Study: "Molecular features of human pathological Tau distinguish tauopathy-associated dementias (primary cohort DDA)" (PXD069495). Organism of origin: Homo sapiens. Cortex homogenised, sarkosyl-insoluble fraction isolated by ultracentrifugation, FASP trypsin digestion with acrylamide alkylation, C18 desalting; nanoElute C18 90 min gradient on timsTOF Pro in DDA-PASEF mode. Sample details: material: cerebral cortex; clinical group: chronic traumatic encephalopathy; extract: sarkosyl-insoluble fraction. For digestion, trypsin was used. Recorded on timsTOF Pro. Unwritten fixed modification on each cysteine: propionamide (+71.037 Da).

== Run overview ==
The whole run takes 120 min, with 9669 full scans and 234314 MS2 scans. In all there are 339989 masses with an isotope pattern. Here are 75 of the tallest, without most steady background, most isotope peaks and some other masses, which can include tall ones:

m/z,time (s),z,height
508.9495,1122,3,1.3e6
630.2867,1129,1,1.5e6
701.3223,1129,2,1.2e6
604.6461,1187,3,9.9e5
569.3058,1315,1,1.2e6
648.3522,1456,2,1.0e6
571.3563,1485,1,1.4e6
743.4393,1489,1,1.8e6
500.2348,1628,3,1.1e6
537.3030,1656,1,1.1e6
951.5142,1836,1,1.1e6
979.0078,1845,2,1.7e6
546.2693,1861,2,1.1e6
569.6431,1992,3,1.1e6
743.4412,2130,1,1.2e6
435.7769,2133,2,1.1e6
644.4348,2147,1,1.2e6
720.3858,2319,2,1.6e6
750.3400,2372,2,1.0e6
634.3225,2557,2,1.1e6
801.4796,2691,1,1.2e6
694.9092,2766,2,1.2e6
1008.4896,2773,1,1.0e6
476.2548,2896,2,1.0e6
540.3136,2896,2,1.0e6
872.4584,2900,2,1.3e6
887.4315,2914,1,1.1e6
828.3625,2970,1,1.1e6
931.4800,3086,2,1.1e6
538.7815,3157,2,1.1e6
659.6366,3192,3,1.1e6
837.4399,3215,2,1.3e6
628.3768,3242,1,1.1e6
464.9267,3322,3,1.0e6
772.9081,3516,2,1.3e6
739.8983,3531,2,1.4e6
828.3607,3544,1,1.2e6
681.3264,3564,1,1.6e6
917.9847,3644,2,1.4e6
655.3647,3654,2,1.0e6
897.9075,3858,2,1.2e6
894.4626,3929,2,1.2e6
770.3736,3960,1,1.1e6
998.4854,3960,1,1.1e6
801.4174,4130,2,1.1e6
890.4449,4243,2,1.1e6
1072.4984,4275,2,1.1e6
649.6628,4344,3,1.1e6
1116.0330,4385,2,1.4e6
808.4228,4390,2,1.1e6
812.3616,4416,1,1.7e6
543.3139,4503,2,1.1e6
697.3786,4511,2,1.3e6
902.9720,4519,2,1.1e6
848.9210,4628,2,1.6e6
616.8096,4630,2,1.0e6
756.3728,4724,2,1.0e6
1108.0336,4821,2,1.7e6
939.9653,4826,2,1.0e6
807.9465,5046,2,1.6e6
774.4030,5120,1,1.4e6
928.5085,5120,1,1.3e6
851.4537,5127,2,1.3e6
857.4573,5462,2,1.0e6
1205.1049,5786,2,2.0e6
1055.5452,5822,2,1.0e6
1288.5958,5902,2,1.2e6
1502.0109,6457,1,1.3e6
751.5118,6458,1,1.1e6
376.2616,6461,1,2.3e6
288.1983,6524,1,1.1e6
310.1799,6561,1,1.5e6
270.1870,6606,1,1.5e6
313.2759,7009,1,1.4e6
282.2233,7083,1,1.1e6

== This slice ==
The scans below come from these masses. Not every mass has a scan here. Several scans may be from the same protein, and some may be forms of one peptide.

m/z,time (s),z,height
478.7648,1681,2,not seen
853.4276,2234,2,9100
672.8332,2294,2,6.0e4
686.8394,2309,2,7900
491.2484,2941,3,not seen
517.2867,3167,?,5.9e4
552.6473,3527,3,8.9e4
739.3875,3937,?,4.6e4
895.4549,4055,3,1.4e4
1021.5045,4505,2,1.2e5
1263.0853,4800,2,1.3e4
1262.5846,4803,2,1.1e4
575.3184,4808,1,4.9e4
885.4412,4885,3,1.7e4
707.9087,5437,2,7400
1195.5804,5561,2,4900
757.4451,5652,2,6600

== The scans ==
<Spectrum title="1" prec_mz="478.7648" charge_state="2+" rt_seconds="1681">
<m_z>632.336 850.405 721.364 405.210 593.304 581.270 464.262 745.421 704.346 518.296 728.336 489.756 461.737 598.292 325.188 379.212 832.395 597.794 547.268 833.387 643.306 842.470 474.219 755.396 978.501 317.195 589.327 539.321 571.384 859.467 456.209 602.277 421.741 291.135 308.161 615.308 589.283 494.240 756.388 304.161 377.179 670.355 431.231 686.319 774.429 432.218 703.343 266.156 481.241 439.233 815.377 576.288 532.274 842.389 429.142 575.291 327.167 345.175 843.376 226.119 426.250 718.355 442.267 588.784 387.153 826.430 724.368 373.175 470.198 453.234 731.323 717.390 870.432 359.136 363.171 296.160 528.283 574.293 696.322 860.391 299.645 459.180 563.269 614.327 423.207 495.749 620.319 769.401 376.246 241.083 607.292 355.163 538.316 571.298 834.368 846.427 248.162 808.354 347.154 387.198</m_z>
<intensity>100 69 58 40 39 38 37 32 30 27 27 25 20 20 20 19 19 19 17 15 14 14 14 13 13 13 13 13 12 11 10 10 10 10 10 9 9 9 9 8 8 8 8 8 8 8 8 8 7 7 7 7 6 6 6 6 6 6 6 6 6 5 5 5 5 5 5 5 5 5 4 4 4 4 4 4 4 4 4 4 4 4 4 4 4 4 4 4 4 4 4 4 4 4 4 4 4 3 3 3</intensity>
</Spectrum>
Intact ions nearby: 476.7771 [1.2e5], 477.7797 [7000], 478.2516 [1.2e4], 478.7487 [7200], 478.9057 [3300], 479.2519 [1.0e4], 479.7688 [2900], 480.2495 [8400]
Identified fragments: 304.161 = y2; 308.161 = b3-NH3; 325.188 = b3; 387.198 = y3-H2O; 405.210 = y3; 421.741 = y7++; 439.233 = b4; 442.267 = internal-INLT; 518.296 = y4; 539.321 = internal-PINLT; 614.327 = y5-H2O; 615.308 = y5-NH3; 632.336 = y5; 745.421 = y6; 842.470 = y7
Possible peptides:
1. NPINLTER | 0.99
From: RNA 3'-terminal phosphate cyclase (RTCA, O00442)

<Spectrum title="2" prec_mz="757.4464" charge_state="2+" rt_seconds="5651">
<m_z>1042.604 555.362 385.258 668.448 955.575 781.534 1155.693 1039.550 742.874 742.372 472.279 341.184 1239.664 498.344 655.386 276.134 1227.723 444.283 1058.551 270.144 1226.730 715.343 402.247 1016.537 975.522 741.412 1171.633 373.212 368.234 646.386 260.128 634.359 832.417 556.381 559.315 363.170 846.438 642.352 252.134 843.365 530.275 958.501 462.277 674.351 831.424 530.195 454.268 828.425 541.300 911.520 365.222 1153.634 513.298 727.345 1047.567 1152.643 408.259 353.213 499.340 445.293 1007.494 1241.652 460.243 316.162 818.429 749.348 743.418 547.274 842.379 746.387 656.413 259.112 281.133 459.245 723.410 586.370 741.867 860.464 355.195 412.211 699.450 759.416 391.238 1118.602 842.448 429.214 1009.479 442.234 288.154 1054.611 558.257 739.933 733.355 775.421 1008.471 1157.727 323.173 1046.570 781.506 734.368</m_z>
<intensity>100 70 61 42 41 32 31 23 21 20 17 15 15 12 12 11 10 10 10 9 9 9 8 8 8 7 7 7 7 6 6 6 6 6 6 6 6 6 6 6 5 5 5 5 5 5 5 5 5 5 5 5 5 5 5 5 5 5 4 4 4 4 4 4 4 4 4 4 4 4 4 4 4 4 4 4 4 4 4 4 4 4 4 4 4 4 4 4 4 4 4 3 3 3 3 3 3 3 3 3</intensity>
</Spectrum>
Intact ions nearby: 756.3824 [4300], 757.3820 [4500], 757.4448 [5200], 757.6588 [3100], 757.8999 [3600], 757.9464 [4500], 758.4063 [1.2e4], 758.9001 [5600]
Identified fragments: 270.144 = b3-H2O; 288.154 = b3; 341.184 = b4-H2O; 368.234 = y3-NH3; 385.258 = y3; 444.283 = a5; 454.268 = b5-H2O; 472.279 = b5; 498.344 = y4; 513.298 = y9-NH3++; 541.300 = b6-H2O; 555.362 = y5; 559.315 = b6; 655.386 = y12-H2O++; 668.448 = y6; 715.343 = b7-H2O; 733.355 = b7; 781.534 = y7; 828.425 = b8-H2O; 846.438 = b8; 955.575 = y8; 1016.537 = b10; 1042.604 = y9; 1155.693 = y10; 1226.730 = y11; 1227.723 = y11 M+1
Possible peptides:
1. VSTALSCLLGLPLR | 0.99
From: RNA 3'-terminal phosphate cyclase (RTCA, O00442)
Apparently also in the isolation window: FQSISTEFLALMK (2+), giving 276.134 = b2; 391.238 = y3; 462.277 = y4; 1039.550 = y9; 1239.664 = y11

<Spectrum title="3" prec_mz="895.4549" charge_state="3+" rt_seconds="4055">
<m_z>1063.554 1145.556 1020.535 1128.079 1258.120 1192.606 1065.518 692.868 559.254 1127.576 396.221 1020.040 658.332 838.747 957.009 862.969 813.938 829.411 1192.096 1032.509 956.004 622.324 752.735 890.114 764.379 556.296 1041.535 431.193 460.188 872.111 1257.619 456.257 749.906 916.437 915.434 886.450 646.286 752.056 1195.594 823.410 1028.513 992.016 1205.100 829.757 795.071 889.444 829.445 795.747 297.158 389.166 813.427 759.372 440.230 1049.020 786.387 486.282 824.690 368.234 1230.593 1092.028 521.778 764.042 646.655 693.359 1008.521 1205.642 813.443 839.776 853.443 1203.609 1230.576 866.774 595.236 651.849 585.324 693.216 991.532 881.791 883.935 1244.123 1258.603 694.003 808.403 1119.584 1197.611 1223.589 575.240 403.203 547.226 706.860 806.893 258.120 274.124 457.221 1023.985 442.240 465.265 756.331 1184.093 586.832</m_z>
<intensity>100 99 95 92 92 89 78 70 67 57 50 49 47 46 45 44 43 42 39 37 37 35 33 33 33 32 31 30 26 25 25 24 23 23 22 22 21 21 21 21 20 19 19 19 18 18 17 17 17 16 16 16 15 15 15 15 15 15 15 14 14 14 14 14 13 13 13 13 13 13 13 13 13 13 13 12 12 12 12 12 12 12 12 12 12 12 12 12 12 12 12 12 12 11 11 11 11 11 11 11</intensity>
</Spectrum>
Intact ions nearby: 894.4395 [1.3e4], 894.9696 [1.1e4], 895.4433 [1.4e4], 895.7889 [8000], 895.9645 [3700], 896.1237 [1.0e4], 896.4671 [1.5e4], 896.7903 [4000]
Identified fragments: 403.203 = a4; 431.193 = b4; 559.254 = b5; 585.324 = y10++; 646.286 = b6; 692.868 = y12++; 756.331 = b8-H2O; 795.071 = y21+++; 813.427 = y14++; 829.445 = y7; 838.747 = y22+++; 862.969 = y15++; 889.444 = p-H2O+++; 956.004 = y16++; 991.532 = y17++; 1020.040 = y18++; 1020.535 = y18++ M+1; 1041.535 = y9; 1063.554 = y19++; 1127.576 = y20++; 1128.079 = y20++ M+1; 1192.096 = y21++; 1192.606 = y21++ M+1; 1257.619 = y22++
Possible peptides:
1. AVMEQSGAWVQLSQKPDGINLQER | 0.99
From: RNA-binding protein Nova-1 (NOVA1, P51513)

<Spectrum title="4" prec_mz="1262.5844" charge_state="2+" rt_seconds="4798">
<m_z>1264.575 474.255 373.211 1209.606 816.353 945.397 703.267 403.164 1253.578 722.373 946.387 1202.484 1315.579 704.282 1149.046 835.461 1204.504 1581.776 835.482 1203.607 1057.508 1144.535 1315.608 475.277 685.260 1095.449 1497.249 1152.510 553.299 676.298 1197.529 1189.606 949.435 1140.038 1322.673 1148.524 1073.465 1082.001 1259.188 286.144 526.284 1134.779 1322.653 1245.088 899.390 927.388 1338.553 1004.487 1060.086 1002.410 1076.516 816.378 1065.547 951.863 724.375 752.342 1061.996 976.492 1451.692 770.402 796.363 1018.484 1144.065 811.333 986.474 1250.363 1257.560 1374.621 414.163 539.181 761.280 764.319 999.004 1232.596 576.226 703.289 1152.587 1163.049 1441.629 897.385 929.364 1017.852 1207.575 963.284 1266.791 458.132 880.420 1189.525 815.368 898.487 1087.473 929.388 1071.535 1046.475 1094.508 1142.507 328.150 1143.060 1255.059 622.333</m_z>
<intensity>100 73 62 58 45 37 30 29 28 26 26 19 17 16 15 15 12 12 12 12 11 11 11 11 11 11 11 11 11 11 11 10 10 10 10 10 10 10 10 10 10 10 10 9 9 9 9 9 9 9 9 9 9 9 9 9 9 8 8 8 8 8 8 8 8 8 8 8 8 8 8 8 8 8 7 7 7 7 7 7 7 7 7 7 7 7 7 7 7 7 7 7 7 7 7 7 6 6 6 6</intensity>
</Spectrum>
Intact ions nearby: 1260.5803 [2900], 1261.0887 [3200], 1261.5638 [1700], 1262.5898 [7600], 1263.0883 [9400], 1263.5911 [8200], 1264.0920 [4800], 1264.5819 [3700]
Identified fragments: 328.150 = internal-TPE; 373.211 = y3; 403.164 = b3; 474.255 = y4; 685.260 = b6-H2O; 703.267 = b6; 722.373 = y6; 816.353 = b7; 835.461 = y7; 927.388 = b8-H2O; 945.397 = b8; 1002.410 = b9; 1065.547 = y9; 1073.465 = b10; 1140.038 = y21-NH3++; 1148.524 = y21++; 1152.587 = y10; 1202.484 = b11; 1209.606 = y11; 1253.578 = p-H2O++; 1315.579 = b12; 1322.673 = y12; 1441.629 = b14-H2O
Possible peptides:
1. DLCDGQLEGAEIGSTEITFTPEK | 0.99
From: RNA 3'-terminal phosphate cyclase (RTCA, O00442)

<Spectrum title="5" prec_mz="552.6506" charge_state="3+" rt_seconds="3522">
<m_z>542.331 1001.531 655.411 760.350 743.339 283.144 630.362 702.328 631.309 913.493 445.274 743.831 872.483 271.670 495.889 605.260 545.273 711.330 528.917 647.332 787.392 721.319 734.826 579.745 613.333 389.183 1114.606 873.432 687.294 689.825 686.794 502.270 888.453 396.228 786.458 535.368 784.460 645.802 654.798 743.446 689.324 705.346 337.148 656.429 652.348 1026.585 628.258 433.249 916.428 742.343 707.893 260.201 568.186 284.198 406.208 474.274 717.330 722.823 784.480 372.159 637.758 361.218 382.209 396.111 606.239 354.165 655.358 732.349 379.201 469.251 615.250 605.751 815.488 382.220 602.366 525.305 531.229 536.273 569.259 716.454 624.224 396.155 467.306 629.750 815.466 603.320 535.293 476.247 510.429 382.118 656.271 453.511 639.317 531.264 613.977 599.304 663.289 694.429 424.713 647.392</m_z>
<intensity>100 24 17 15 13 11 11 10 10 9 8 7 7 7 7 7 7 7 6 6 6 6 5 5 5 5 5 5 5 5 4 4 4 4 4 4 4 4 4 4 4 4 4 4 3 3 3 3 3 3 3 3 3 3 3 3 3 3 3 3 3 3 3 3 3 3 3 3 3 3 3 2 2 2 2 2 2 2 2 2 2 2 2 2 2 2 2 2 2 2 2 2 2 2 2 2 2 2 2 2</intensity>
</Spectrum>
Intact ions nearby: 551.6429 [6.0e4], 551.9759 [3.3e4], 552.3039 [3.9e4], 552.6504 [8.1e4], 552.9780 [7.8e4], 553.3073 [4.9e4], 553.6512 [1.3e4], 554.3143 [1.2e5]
Identified fragments: 260.201 = y2; 271.670 = y5++; 389.183 = internal-PQY; 445.274 = y4; 467.306 = b4; 502.270 = internal-PQYL; 525.305 = y5-NH3; 542.331 = y5; 602.366 = a5; 613.333 = b5-NH3; 630.362 = b5; 631.309 = internal-PQYLE; 655.411 = y6; 707.893 = y12++; 743.446 = b6; 760.350 = internal-PQYLEE; 784.460 = y7; 872.483 = b7; 913.493 = y8; 1001.531 = b8; 1026.585 = y9; 1114.606 = b9
Possible peptides:
1. LKPQYLEELPGQLK | 0.99
From: Glutathione S-transferase Mu 3 (GSTM3, P21266)

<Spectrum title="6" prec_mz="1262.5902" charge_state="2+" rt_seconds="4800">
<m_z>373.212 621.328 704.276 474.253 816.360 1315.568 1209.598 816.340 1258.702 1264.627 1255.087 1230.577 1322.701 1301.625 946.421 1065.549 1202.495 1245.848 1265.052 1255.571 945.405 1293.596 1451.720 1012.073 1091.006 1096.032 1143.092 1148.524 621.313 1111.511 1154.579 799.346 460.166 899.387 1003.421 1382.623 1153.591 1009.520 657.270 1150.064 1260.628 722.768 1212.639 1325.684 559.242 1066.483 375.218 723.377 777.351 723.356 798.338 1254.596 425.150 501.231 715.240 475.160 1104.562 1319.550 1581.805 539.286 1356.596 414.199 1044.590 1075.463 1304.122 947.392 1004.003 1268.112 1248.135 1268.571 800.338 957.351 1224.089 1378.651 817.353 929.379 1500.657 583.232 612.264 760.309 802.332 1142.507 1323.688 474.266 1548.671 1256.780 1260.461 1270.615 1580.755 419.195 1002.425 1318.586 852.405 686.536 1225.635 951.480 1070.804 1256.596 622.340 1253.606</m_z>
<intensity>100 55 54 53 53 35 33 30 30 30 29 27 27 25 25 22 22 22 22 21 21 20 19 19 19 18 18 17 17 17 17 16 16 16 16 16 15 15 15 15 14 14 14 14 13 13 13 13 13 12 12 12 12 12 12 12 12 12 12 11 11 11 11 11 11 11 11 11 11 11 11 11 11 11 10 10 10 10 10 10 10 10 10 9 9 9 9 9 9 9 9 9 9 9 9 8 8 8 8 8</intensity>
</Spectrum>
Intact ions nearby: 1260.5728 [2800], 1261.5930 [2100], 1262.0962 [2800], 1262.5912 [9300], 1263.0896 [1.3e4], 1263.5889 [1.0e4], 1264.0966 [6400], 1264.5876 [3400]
The same precursor as scan 4 and at about the same time. The peaks in common include scan 4's b11, b12, y3, y4, y9, y11, y12 and y21++.
Identified fragments: 373.212 = y3; 414.199 = internal-DGQL; 474.253 = y4; 475.160 = internal-CDGQ; 621.328 = y5; 798.338 = b7-H2O; 816.360 = b7; 945.405 = b8; 1002.425 = b9; 1004.003 = y19++; 1065.549 = y9; 1148.524 = y21++; 1202.495 = b11; 1209.598 = y11; 1253.606 = p-H2O++; 1315.568 = b12; 1322.701 = y12; 1451.720 = y13
Possible peptides:
1. DLCDGQLEGAEIGSTEITFTPEK | 0.99
From: RNA 3'-terminal phosphate cyclase (RTCA, O00442)

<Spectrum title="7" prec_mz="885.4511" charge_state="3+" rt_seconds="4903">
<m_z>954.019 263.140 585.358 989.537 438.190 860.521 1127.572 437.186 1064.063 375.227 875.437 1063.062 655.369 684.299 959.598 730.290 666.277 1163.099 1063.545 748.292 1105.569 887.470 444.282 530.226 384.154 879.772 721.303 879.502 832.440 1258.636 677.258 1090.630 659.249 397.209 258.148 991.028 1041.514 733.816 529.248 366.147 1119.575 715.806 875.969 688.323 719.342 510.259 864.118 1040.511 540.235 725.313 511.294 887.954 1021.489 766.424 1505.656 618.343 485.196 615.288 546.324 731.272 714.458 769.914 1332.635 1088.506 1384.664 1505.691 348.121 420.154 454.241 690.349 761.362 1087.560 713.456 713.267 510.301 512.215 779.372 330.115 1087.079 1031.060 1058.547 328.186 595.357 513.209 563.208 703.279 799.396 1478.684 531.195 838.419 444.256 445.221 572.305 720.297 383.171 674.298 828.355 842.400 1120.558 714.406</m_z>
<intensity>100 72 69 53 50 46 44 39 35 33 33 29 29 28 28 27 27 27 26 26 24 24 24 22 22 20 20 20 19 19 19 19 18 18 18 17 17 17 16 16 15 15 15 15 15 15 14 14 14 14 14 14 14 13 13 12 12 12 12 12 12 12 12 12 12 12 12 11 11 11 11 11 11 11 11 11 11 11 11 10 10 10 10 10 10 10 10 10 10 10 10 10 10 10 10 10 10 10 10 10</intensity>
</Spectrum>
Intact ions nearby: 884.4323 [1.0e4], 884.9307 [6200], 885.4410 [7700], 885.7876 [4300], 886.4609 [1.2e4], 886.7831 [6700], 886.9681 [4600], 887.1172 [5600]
Identified fragments: 258.148 = y2-H2O; 330.115 = internal-AEM(ox)-H2O; 348.121 = internal-AEM(ox); 375.227 = y3; 383.171 = b5-H2O; 384.154 = b5-NH3; 512.215 = b6-H2O; 530.226 = b6; 585.358 = y5; 595.357 = y10++; 659.249 = b7-H2O; 677.258 = b7; 684.299 = b8-CH4SO; 713.456 = y6; 720.297 = a8; 730.290 = b8-H2O; 731.272 = b8-NH3; 748.292 = b8; 860.521 = y7; 864.118 = p-CH4SO+++; 879.772 = p-NH3+++; 954.019 = y16++; 959.598 = y8; 989.537 = y17++; 1031.060 = y18-CH4SO++; 1063.062 = y18++; 1090.630 = y9; 1127.572 = y19++; 1163.099 = y20++
Possible peptides:
1. GGTNAEM(ox)APQIDYTVMVFKPIVEK | 0.99
From: RNA 3'-terminal phosphate cyclase (RTCA, O00442)
Apparently also in the isolation window: VGEVTYVELLM(ox)DAEGK (2+), giving 666.277 = y6; 1021.489 = y9; 1120.558 = y10; 1384.664 = y12

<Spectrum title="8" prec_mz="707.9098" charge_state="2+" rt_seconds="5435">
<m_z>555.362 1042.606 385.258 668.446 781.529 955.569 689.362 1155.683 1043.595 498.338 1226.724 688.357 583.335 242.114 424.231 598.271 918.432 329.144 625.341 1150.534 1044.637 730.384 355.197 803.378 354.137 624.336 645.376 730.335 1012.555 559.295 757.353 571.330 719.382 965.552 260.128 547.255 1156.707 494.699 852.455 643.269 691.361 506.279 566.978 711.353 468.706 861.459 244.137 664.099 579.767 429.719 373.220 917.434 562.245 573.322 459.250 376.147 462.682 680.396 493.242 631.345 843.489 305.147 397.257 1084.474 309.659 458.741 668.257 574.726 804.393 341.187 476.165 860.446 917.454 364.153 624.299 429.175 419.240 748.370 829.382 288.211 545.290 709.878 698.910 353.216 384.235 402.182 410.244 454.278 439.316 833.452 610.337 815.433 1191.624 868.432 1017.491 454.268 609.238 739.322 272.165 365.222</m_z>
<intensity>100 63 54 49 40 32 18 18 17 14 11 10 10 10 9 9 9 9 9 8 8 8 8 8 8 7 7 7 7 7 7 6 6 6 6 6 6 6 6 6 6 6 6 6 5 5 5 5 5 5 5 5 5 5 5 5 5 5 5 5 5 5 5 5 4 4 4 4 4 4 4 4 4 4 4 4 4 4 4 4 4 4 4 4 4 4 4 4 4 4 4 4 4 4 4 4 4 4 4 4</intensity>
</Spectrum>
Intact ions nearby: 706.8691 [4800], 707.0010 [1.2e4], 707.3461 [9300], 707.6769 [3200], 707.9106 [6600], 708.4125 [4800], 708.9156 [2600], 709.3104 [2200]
Relative to scan 2, the neutral mass is about 99.07 Da lighter. Recurring here: scan 2's y4, y5, y6, y7, y8, y9, y10 and y11.
Identified fragments: 242.114 = b3-H2O; 260.128 = b3; 355.197 = b4-H2O; 385.258 = y3; 498.338 = y4; 555.362 = y5; 668.446 = y6; 698.910 = p-H2O++; 781.529 = y7; 860.446 = b8; 955.569 = y8; 1012.555 = b10-H2O; 1042.606 = y9; 1155.683 = y10; 1226.724 = y11
Possible peptides:
1. STALSCLLGLPLR | 0.99
From: RNA 3'-terminal phosphate cyclase (RTCA, O00442)

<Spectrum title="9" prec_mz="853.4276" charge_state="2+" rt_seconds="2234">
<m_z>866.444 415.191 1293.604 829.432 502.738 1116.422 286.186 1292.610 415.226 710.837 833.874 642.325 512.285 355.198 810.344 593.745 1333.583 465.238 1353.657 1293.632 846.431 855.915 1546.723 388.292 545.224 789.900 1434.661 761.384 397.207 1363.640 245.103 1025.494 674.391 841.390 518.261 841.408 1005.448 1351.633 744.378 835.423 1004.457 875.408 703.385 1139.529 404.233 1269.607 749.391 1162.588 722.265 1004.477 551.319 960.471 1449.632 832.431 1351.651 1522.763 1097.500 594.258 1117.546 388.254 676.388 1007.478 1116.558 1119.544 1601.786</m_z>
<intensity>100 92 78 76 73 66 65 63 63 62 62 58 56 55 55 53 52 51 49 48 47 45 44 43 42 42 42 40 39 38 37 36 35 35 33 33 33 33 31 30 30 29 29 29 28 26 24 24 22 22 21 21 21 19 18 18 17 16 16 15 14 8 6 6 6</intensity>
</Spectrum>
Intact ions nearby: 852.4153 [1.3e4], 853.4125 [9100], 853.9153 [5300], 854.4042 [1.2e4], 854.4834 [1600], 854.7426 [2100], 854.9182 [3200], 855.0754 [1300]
Identified fragments: 286.186 = y2-NH3; 355.198 = b4; 415.226 = y3-NH3; 502.738 = y8++; 518.261 = b5; 761.384 = y13++; 875.408 = y7; 960.471 = b9; 1004.457 = y8; 1117.546 = y9; 1351.651 = y11; 1601.786 = y14-NH3
Possible peptides:
1. SPGLYAIEEGEQEKR | 0.99
From: Nuclear exosome regulator NRDE2 (NRDE2, Q9H7Z3)
Apparently also in the isolation window: GAASKPVDDPSMYQLK (2+), giving 388.254 = y3; 512.285 = b6; 551.319 = y4; 841.408 = b9; 866.444 = y7; 1025.494 = b11

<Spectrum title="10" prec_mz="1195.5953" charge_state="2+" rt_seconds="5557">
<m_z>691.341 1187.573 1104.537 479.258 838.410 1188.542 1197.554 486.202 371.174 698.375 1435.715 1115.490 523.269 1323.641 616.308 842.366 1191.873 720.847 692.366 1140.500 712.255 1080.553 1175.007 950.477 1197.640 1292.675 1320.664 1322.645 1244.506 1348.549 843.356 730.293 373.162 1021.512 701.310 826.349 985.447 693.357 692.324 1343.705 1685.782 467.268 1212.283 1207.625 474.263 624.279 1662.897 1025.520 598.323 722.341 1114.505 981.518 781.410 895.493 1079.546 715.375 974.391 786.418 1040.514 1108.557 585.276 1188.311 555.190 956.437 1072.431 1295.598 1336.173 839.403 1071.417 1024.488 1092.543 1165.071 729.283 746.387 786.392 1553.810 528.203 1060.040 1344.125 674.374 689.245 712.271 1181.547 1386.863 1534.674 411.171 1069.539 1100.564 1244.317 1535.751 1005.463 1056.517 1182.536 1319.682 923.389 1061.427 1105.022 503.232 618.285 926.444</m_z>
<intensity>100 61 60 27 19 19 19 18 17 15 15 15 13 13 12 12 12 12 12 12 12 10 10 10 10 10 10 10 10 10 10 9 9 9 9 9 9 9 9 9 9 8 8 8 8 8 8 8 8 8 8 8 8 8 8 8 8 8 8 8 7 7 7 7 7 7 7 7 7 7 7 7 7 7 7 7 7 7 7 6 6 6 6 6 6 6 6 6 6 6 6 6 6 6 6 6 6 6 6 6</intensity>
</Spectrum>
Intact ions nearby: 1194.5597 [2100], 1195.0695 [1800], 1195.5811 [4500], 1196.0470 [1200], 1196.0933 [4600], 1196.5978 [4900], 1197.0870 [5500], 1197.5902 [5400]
Identified fragments: 371.174 = b3; 479.258 = y4; 486.202 = b4; 691.341 = y6; 712.255 = b6-NH3; 729.283 = b6; 838.410 = y7; 842.366 = b7; 1060.040 = y18++; 1079.546 = y9; 1080.553 = y9 M+1; 1108.557 = y19++; 1322.645 = y11; 1323.641 = y11 M+1; 1435.715 = y12; 1535.751 = b13-NH3
Possible peptides:
1. CPVDNEILLENQLFPDNFAK | 0.99
From: TNF receptor-associated factor 6 (TRAF6, Q9Y4K3)

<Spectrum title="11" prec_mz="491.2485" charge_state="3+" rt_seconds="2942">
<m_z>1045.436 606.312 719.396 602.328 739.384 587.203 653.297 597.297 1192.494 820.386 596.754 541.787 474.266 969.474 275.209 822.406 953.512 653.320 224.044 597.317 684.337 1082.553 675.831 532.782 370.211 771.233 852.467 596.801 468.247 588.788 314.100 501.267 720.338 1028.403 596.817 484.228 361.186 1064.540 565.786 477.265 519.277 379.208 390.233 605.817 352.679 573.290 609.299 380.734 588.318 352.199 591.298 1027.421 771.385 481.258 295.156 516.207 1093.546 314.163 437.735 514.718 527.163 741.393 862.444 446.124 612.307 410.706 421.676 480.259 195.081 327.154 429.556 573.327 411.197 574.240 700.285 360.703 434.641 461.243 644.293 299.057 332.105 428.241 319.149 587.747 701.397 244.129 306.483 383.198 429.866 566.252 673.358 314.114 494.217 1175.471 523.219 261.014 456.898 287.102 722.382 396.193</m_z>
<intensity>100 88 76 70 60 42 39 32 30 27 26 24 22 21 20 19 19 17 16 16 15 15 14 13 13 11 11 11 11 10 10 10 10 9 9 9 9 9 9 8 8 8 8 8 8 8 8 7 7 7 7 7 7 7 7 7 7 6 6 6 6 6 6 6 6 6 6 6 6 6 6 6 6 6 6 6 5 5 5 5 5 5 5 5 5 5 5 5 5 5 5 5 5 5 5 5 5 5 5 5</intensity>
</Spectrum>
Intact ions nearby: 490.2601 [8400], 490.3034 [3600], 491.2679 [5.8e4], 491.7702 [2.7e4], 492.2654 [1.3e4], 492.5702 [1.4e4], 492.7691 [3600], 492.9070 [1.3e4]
Identified fragments: 352.199 = internal-TIH; 361.186 = y3; 379.208 = internal-IHQ; 474.266 = y4; 477.265 = y8++; 480.259 = internal-TIHQ; 532.782 = y9-H2O++; 541.787 = y9++; 596.801 = y10-H2O++; 597.297 = y10-NH3++; 602.328 = y5; 605.817 = y10++; 739.384 = y6; 852.467 = y7; 953.512 = y8; 1064.540 = y9-H2O; 1082.553 = y9; 1093.546 = b9-H2O
Possible peptides:
1. NFQETIHQLEGR | 0.99
From: TNF receptor-associated factor 6 (TRAF6, Q9Y4K3)

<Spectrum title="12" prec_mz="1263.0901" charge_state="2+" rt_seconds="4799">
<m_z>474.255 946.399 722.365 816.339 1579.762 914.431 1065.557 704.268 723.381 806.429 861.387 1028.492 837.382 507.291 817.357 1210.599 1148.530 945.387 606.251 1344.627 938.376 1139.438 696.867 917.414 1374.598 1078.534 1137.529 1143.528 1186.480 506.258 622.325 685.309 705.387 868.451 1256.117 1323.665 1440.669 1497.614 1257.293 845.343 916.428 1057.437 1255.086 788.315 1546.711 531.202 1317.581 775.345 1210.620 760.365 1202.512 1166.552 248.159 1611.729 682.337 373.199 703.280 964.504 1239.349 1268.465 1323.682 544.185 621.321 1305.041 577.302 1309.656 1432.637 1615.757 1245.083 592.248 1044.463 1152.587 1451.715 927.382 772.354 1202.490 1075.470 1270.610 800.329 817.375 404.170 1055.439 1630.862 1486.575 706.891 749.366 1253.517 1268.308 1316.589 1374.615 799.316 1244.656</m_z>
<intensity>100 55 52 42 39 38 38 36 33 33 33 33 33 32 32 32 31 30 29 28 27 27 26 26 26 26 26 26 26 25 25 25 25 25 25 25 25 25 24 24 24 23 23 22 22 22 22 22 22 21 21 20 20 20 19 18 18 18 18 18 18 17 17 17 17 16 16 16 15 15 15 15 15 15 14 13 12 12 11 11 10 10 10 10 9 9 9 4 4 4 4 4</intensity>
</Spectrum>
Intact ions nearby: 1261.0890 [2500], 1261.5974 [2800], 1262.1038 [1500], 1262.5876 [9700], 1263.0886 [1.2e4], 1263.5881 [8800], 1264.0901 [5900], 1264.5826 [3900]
Identified fragments: 474.255 = y4; 621.321 = y5; 704.268 = b6; 722.365 = y6; 799.316 = b7-H2O; 800.329 = b7-NH3; 817.357 = b7; 946.399 = b8; 964.504 = y8; 1057.437 = b10-NH3; 1065.557 = y9; 1152.587 = y10; 1186.480 = b11-NH3; 1316.589 = b12; 1451.715 = y13; 1579.762 = y15
Possible peptides:
1. DLCDGQ(deam)LEGAEIGSTEITFTPEK | 0.30
2. DLCDGQLEGAEIGSTEITFTPEK selected as M+1 | 0.25
From: RNA 3'-terminal phosphate cyclase (RTCA, O00442), if the peptide is right

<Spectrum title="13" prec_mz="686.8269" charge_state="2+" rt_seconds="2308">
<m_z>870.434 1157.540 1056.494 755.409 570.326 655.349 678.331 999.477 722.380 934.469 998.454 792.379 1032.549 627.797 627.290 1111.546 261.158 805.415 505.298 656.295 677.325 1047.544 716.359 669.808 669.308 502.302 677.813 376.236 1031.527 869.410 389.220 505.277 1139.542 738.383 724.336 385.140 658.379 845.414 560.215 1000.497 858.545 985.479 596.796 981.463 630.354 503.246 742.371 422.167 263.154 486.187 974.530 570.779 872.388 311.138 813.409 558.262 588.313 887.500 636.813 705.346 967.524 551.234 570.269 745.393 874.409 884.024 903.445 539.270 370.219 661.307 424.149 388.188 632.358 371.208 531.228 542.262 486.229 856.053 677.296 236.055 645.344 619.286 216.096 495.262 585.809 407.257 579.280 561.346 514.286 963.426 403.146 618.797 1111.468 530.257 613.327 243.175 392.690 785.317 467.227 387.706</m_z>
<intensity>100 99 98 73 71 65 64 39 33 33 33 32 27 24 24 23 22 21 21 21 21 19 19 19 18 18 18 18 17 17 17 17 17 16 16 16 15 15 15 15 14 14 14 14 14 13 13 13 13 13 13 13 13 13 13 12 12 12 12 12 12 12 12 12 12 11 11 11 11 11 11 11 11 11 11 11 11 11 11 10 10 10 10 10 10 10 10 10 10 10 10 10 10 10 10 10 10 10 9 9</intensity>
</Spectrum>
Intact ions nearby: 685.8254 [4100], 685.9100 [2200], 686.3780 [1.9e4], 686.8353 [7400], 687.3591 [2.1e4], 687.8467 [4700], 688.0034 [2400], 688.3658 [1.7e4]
Identified fragments: 216.096 = b2; 243.175 = y2-NH3; 403.146 = internal-TGED; 486.187 = b5-NH3; 570.269 = y10-H2O++; 570.326 = y4; 579.280 = y10++; 627.290 = y11-H2O++; 627.797 = y11-H2O++ M+1; 677.813 = p-H2O++; 738.383 = y6-NH3; 755.409 = y6; 785.317 = b8-H2O; 870.434 = y7; 981.463 = y8-H2O; 999.477 = y8; 1056.494 = y9; 1139.542 = y10-H2O; 1157.540 = y10
Possible peptides:
1. TNTGEDGQYFLK | 0.99
From: RNA-binding protein Nova-1 (NOVA1, P51513)

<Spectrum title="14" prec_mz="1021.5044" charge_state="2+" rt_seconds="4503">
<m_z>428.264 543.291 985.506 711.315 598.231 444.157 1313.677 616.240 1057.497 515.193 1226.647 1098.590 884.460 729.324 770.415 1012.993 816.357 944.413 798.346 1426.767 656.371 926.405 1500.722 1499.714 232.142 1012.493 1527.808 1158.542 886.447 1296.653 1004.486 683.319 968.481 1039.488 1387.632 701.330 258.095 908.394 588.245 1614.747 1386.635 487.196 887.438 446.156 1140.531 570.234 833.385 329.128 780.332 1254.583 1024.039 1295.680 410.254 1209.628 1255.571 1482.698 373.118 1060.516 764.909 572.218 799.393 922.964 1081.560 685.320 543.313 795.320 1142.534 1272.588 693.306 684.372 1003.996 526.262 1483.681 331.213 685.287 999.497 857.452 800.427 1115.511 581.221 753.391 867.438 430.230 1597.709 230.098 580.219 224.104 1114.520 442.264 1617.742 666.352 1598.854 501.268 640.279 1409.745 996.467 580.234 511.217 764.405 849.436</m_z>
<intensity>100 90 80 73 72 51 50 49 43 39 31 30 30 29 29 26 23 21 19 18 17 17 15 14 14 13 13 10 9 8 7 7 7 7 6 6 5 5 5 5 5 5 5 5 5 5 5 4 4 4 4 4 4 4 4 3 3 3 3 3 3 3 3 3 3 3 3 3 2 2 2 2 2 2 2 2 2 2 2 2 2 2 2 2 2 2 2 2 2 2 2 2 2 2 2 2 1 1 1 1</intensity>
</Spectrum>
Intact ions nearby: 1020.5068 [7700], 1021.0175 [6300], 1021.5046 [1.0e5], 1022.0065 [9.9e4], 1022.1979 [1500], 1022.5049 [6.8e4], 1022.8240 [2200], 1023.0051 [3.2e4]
Identified fragments: -
Possible peptides: unknown

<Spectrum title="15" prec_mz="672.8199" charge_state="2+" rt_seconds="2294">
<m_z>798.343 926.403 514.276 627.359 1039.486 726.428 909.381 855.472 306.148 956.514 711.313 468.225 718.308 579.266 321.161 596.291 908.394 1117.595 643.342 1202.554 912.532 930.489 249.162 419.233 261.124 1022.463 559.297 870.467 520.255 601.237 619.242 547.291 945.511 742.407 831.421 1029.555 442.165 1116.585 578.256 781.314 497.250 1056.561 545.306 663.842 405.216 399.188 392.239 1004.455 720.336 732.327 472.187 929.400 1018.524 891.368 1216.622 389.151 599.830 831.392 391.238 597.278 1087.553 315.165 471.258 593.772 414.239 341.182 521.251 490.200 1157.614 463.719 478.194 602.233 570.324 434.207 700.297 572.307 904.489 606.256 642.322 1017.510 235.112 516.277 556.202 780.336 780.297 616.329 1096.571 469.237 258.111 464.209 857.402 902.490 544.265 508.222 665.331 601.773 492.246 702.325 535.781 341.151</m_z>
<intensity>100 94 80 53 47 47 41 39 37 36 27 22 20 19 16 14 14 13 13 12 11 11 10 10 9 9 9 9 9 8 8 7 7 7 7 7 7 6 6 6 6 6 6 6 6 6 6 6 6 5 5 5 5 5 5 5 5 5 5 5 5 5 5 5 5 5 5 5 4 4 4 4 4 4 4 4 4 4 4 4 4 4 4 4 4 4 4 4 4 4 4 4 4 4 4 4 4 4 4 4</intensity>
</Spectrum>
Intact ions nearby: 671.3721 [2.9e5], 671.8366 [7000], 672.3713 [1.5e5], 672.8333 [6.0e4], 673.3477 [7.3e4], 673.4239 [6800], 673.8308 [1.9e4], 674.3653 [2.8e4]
Identified fragments: 306.148 = b3; 321.161 = y2; 391.238 = a4; 405.216 = internal-YLQ; 419.233 = b4; 468.225 = y3; 478.194 = internal-SDQF; 492.246 = internal-YLQS; 520.255 = y8++; 547.291 = b5; 579.266 = y4-NH3; 596.291 = y4; 601.773 = y9++; 711.313 = y5; 732.327 = b7-NH3; 780.336 = y6-H2O; 781.314 = y6-NH3; 798.343 = y6; 908.394 = y7-H2O; 909.381 = y7-NH3; 926.403 = y7; 1022.463 = y8-NH3; 1039.486 = y8; 1202.554 = y9
Possible peptides:
1. AAYLQSDQFCK | 0.99
From: Glutathione S-transferase Mu 3 (GSTM3, P21266)

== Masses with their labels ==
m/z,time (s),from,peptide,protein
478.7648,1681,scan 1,NPINLTER,RTCA
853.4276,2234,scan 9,SPGLYAIEEGEQEKR,NRDE2
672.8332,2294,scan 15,AAYLQSDQFCK,GSTM3
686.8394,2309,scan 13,TNTGEDGQYFLK,NOVA1
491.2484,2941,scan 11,NFQETIHQLEGR,TRAF6
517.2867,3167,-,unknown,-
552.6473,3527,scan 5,LKPQYLEELPGQLK,GSTM3
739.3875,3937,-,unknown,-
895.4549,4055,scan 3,AVMEQSGAWVQLSQKPDGINLQER,NOVA1
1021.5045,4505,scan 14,unknown,-
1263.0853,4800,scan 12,DLCDGQ(deam)LEGAEIGSTEITFTPEK (only a guess),"RTCA, if the peptide is right"
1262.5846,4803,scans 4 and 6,DLCDGQLEGAEIGSTEITFTPEK,RTCA
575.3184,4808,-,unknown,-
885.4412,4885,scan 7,GGTNAEM(ox)APQIDYTVMVFKPIVEK,RTCA
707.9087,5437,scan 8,STALSCLLGLPLR,RTCA
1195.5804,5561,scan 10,CPVDNEILLENQLFPDNFAK,TRAF6
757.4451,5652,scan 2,VSTALSCLLGLPLR,RTCA

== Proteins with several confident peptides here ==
- Scans 1, 2, 4, 6, 7 and 8: 5 peptides of RNA 3'-terminal phosphate cyclase (RTCA, O00442). These scans cover residues 22-35, 61-83, 123-146 and 179-186 of its 366 residues. Scan 12 may belong here too.
- Scans 3 and 13: 2 peptides of RNA-binding protein Nova-1 (NOVA1, P51513). These scans cover residues 42-53 and 196-219 of its 507 residues.
- Scans 5 and 15: 2 peptides of Glutathione S-transferase Mu 3 (GSTM3, P21266). These scans cover residues 127-140 and 199-209 of its 225 residues.
- Scans 10 and 11: 2 peptides of TNF receptor-associated factor 6 (TRAF6, Q9Y4K3). These scans cover residues 105-124 and 294-305 of its 522 residues.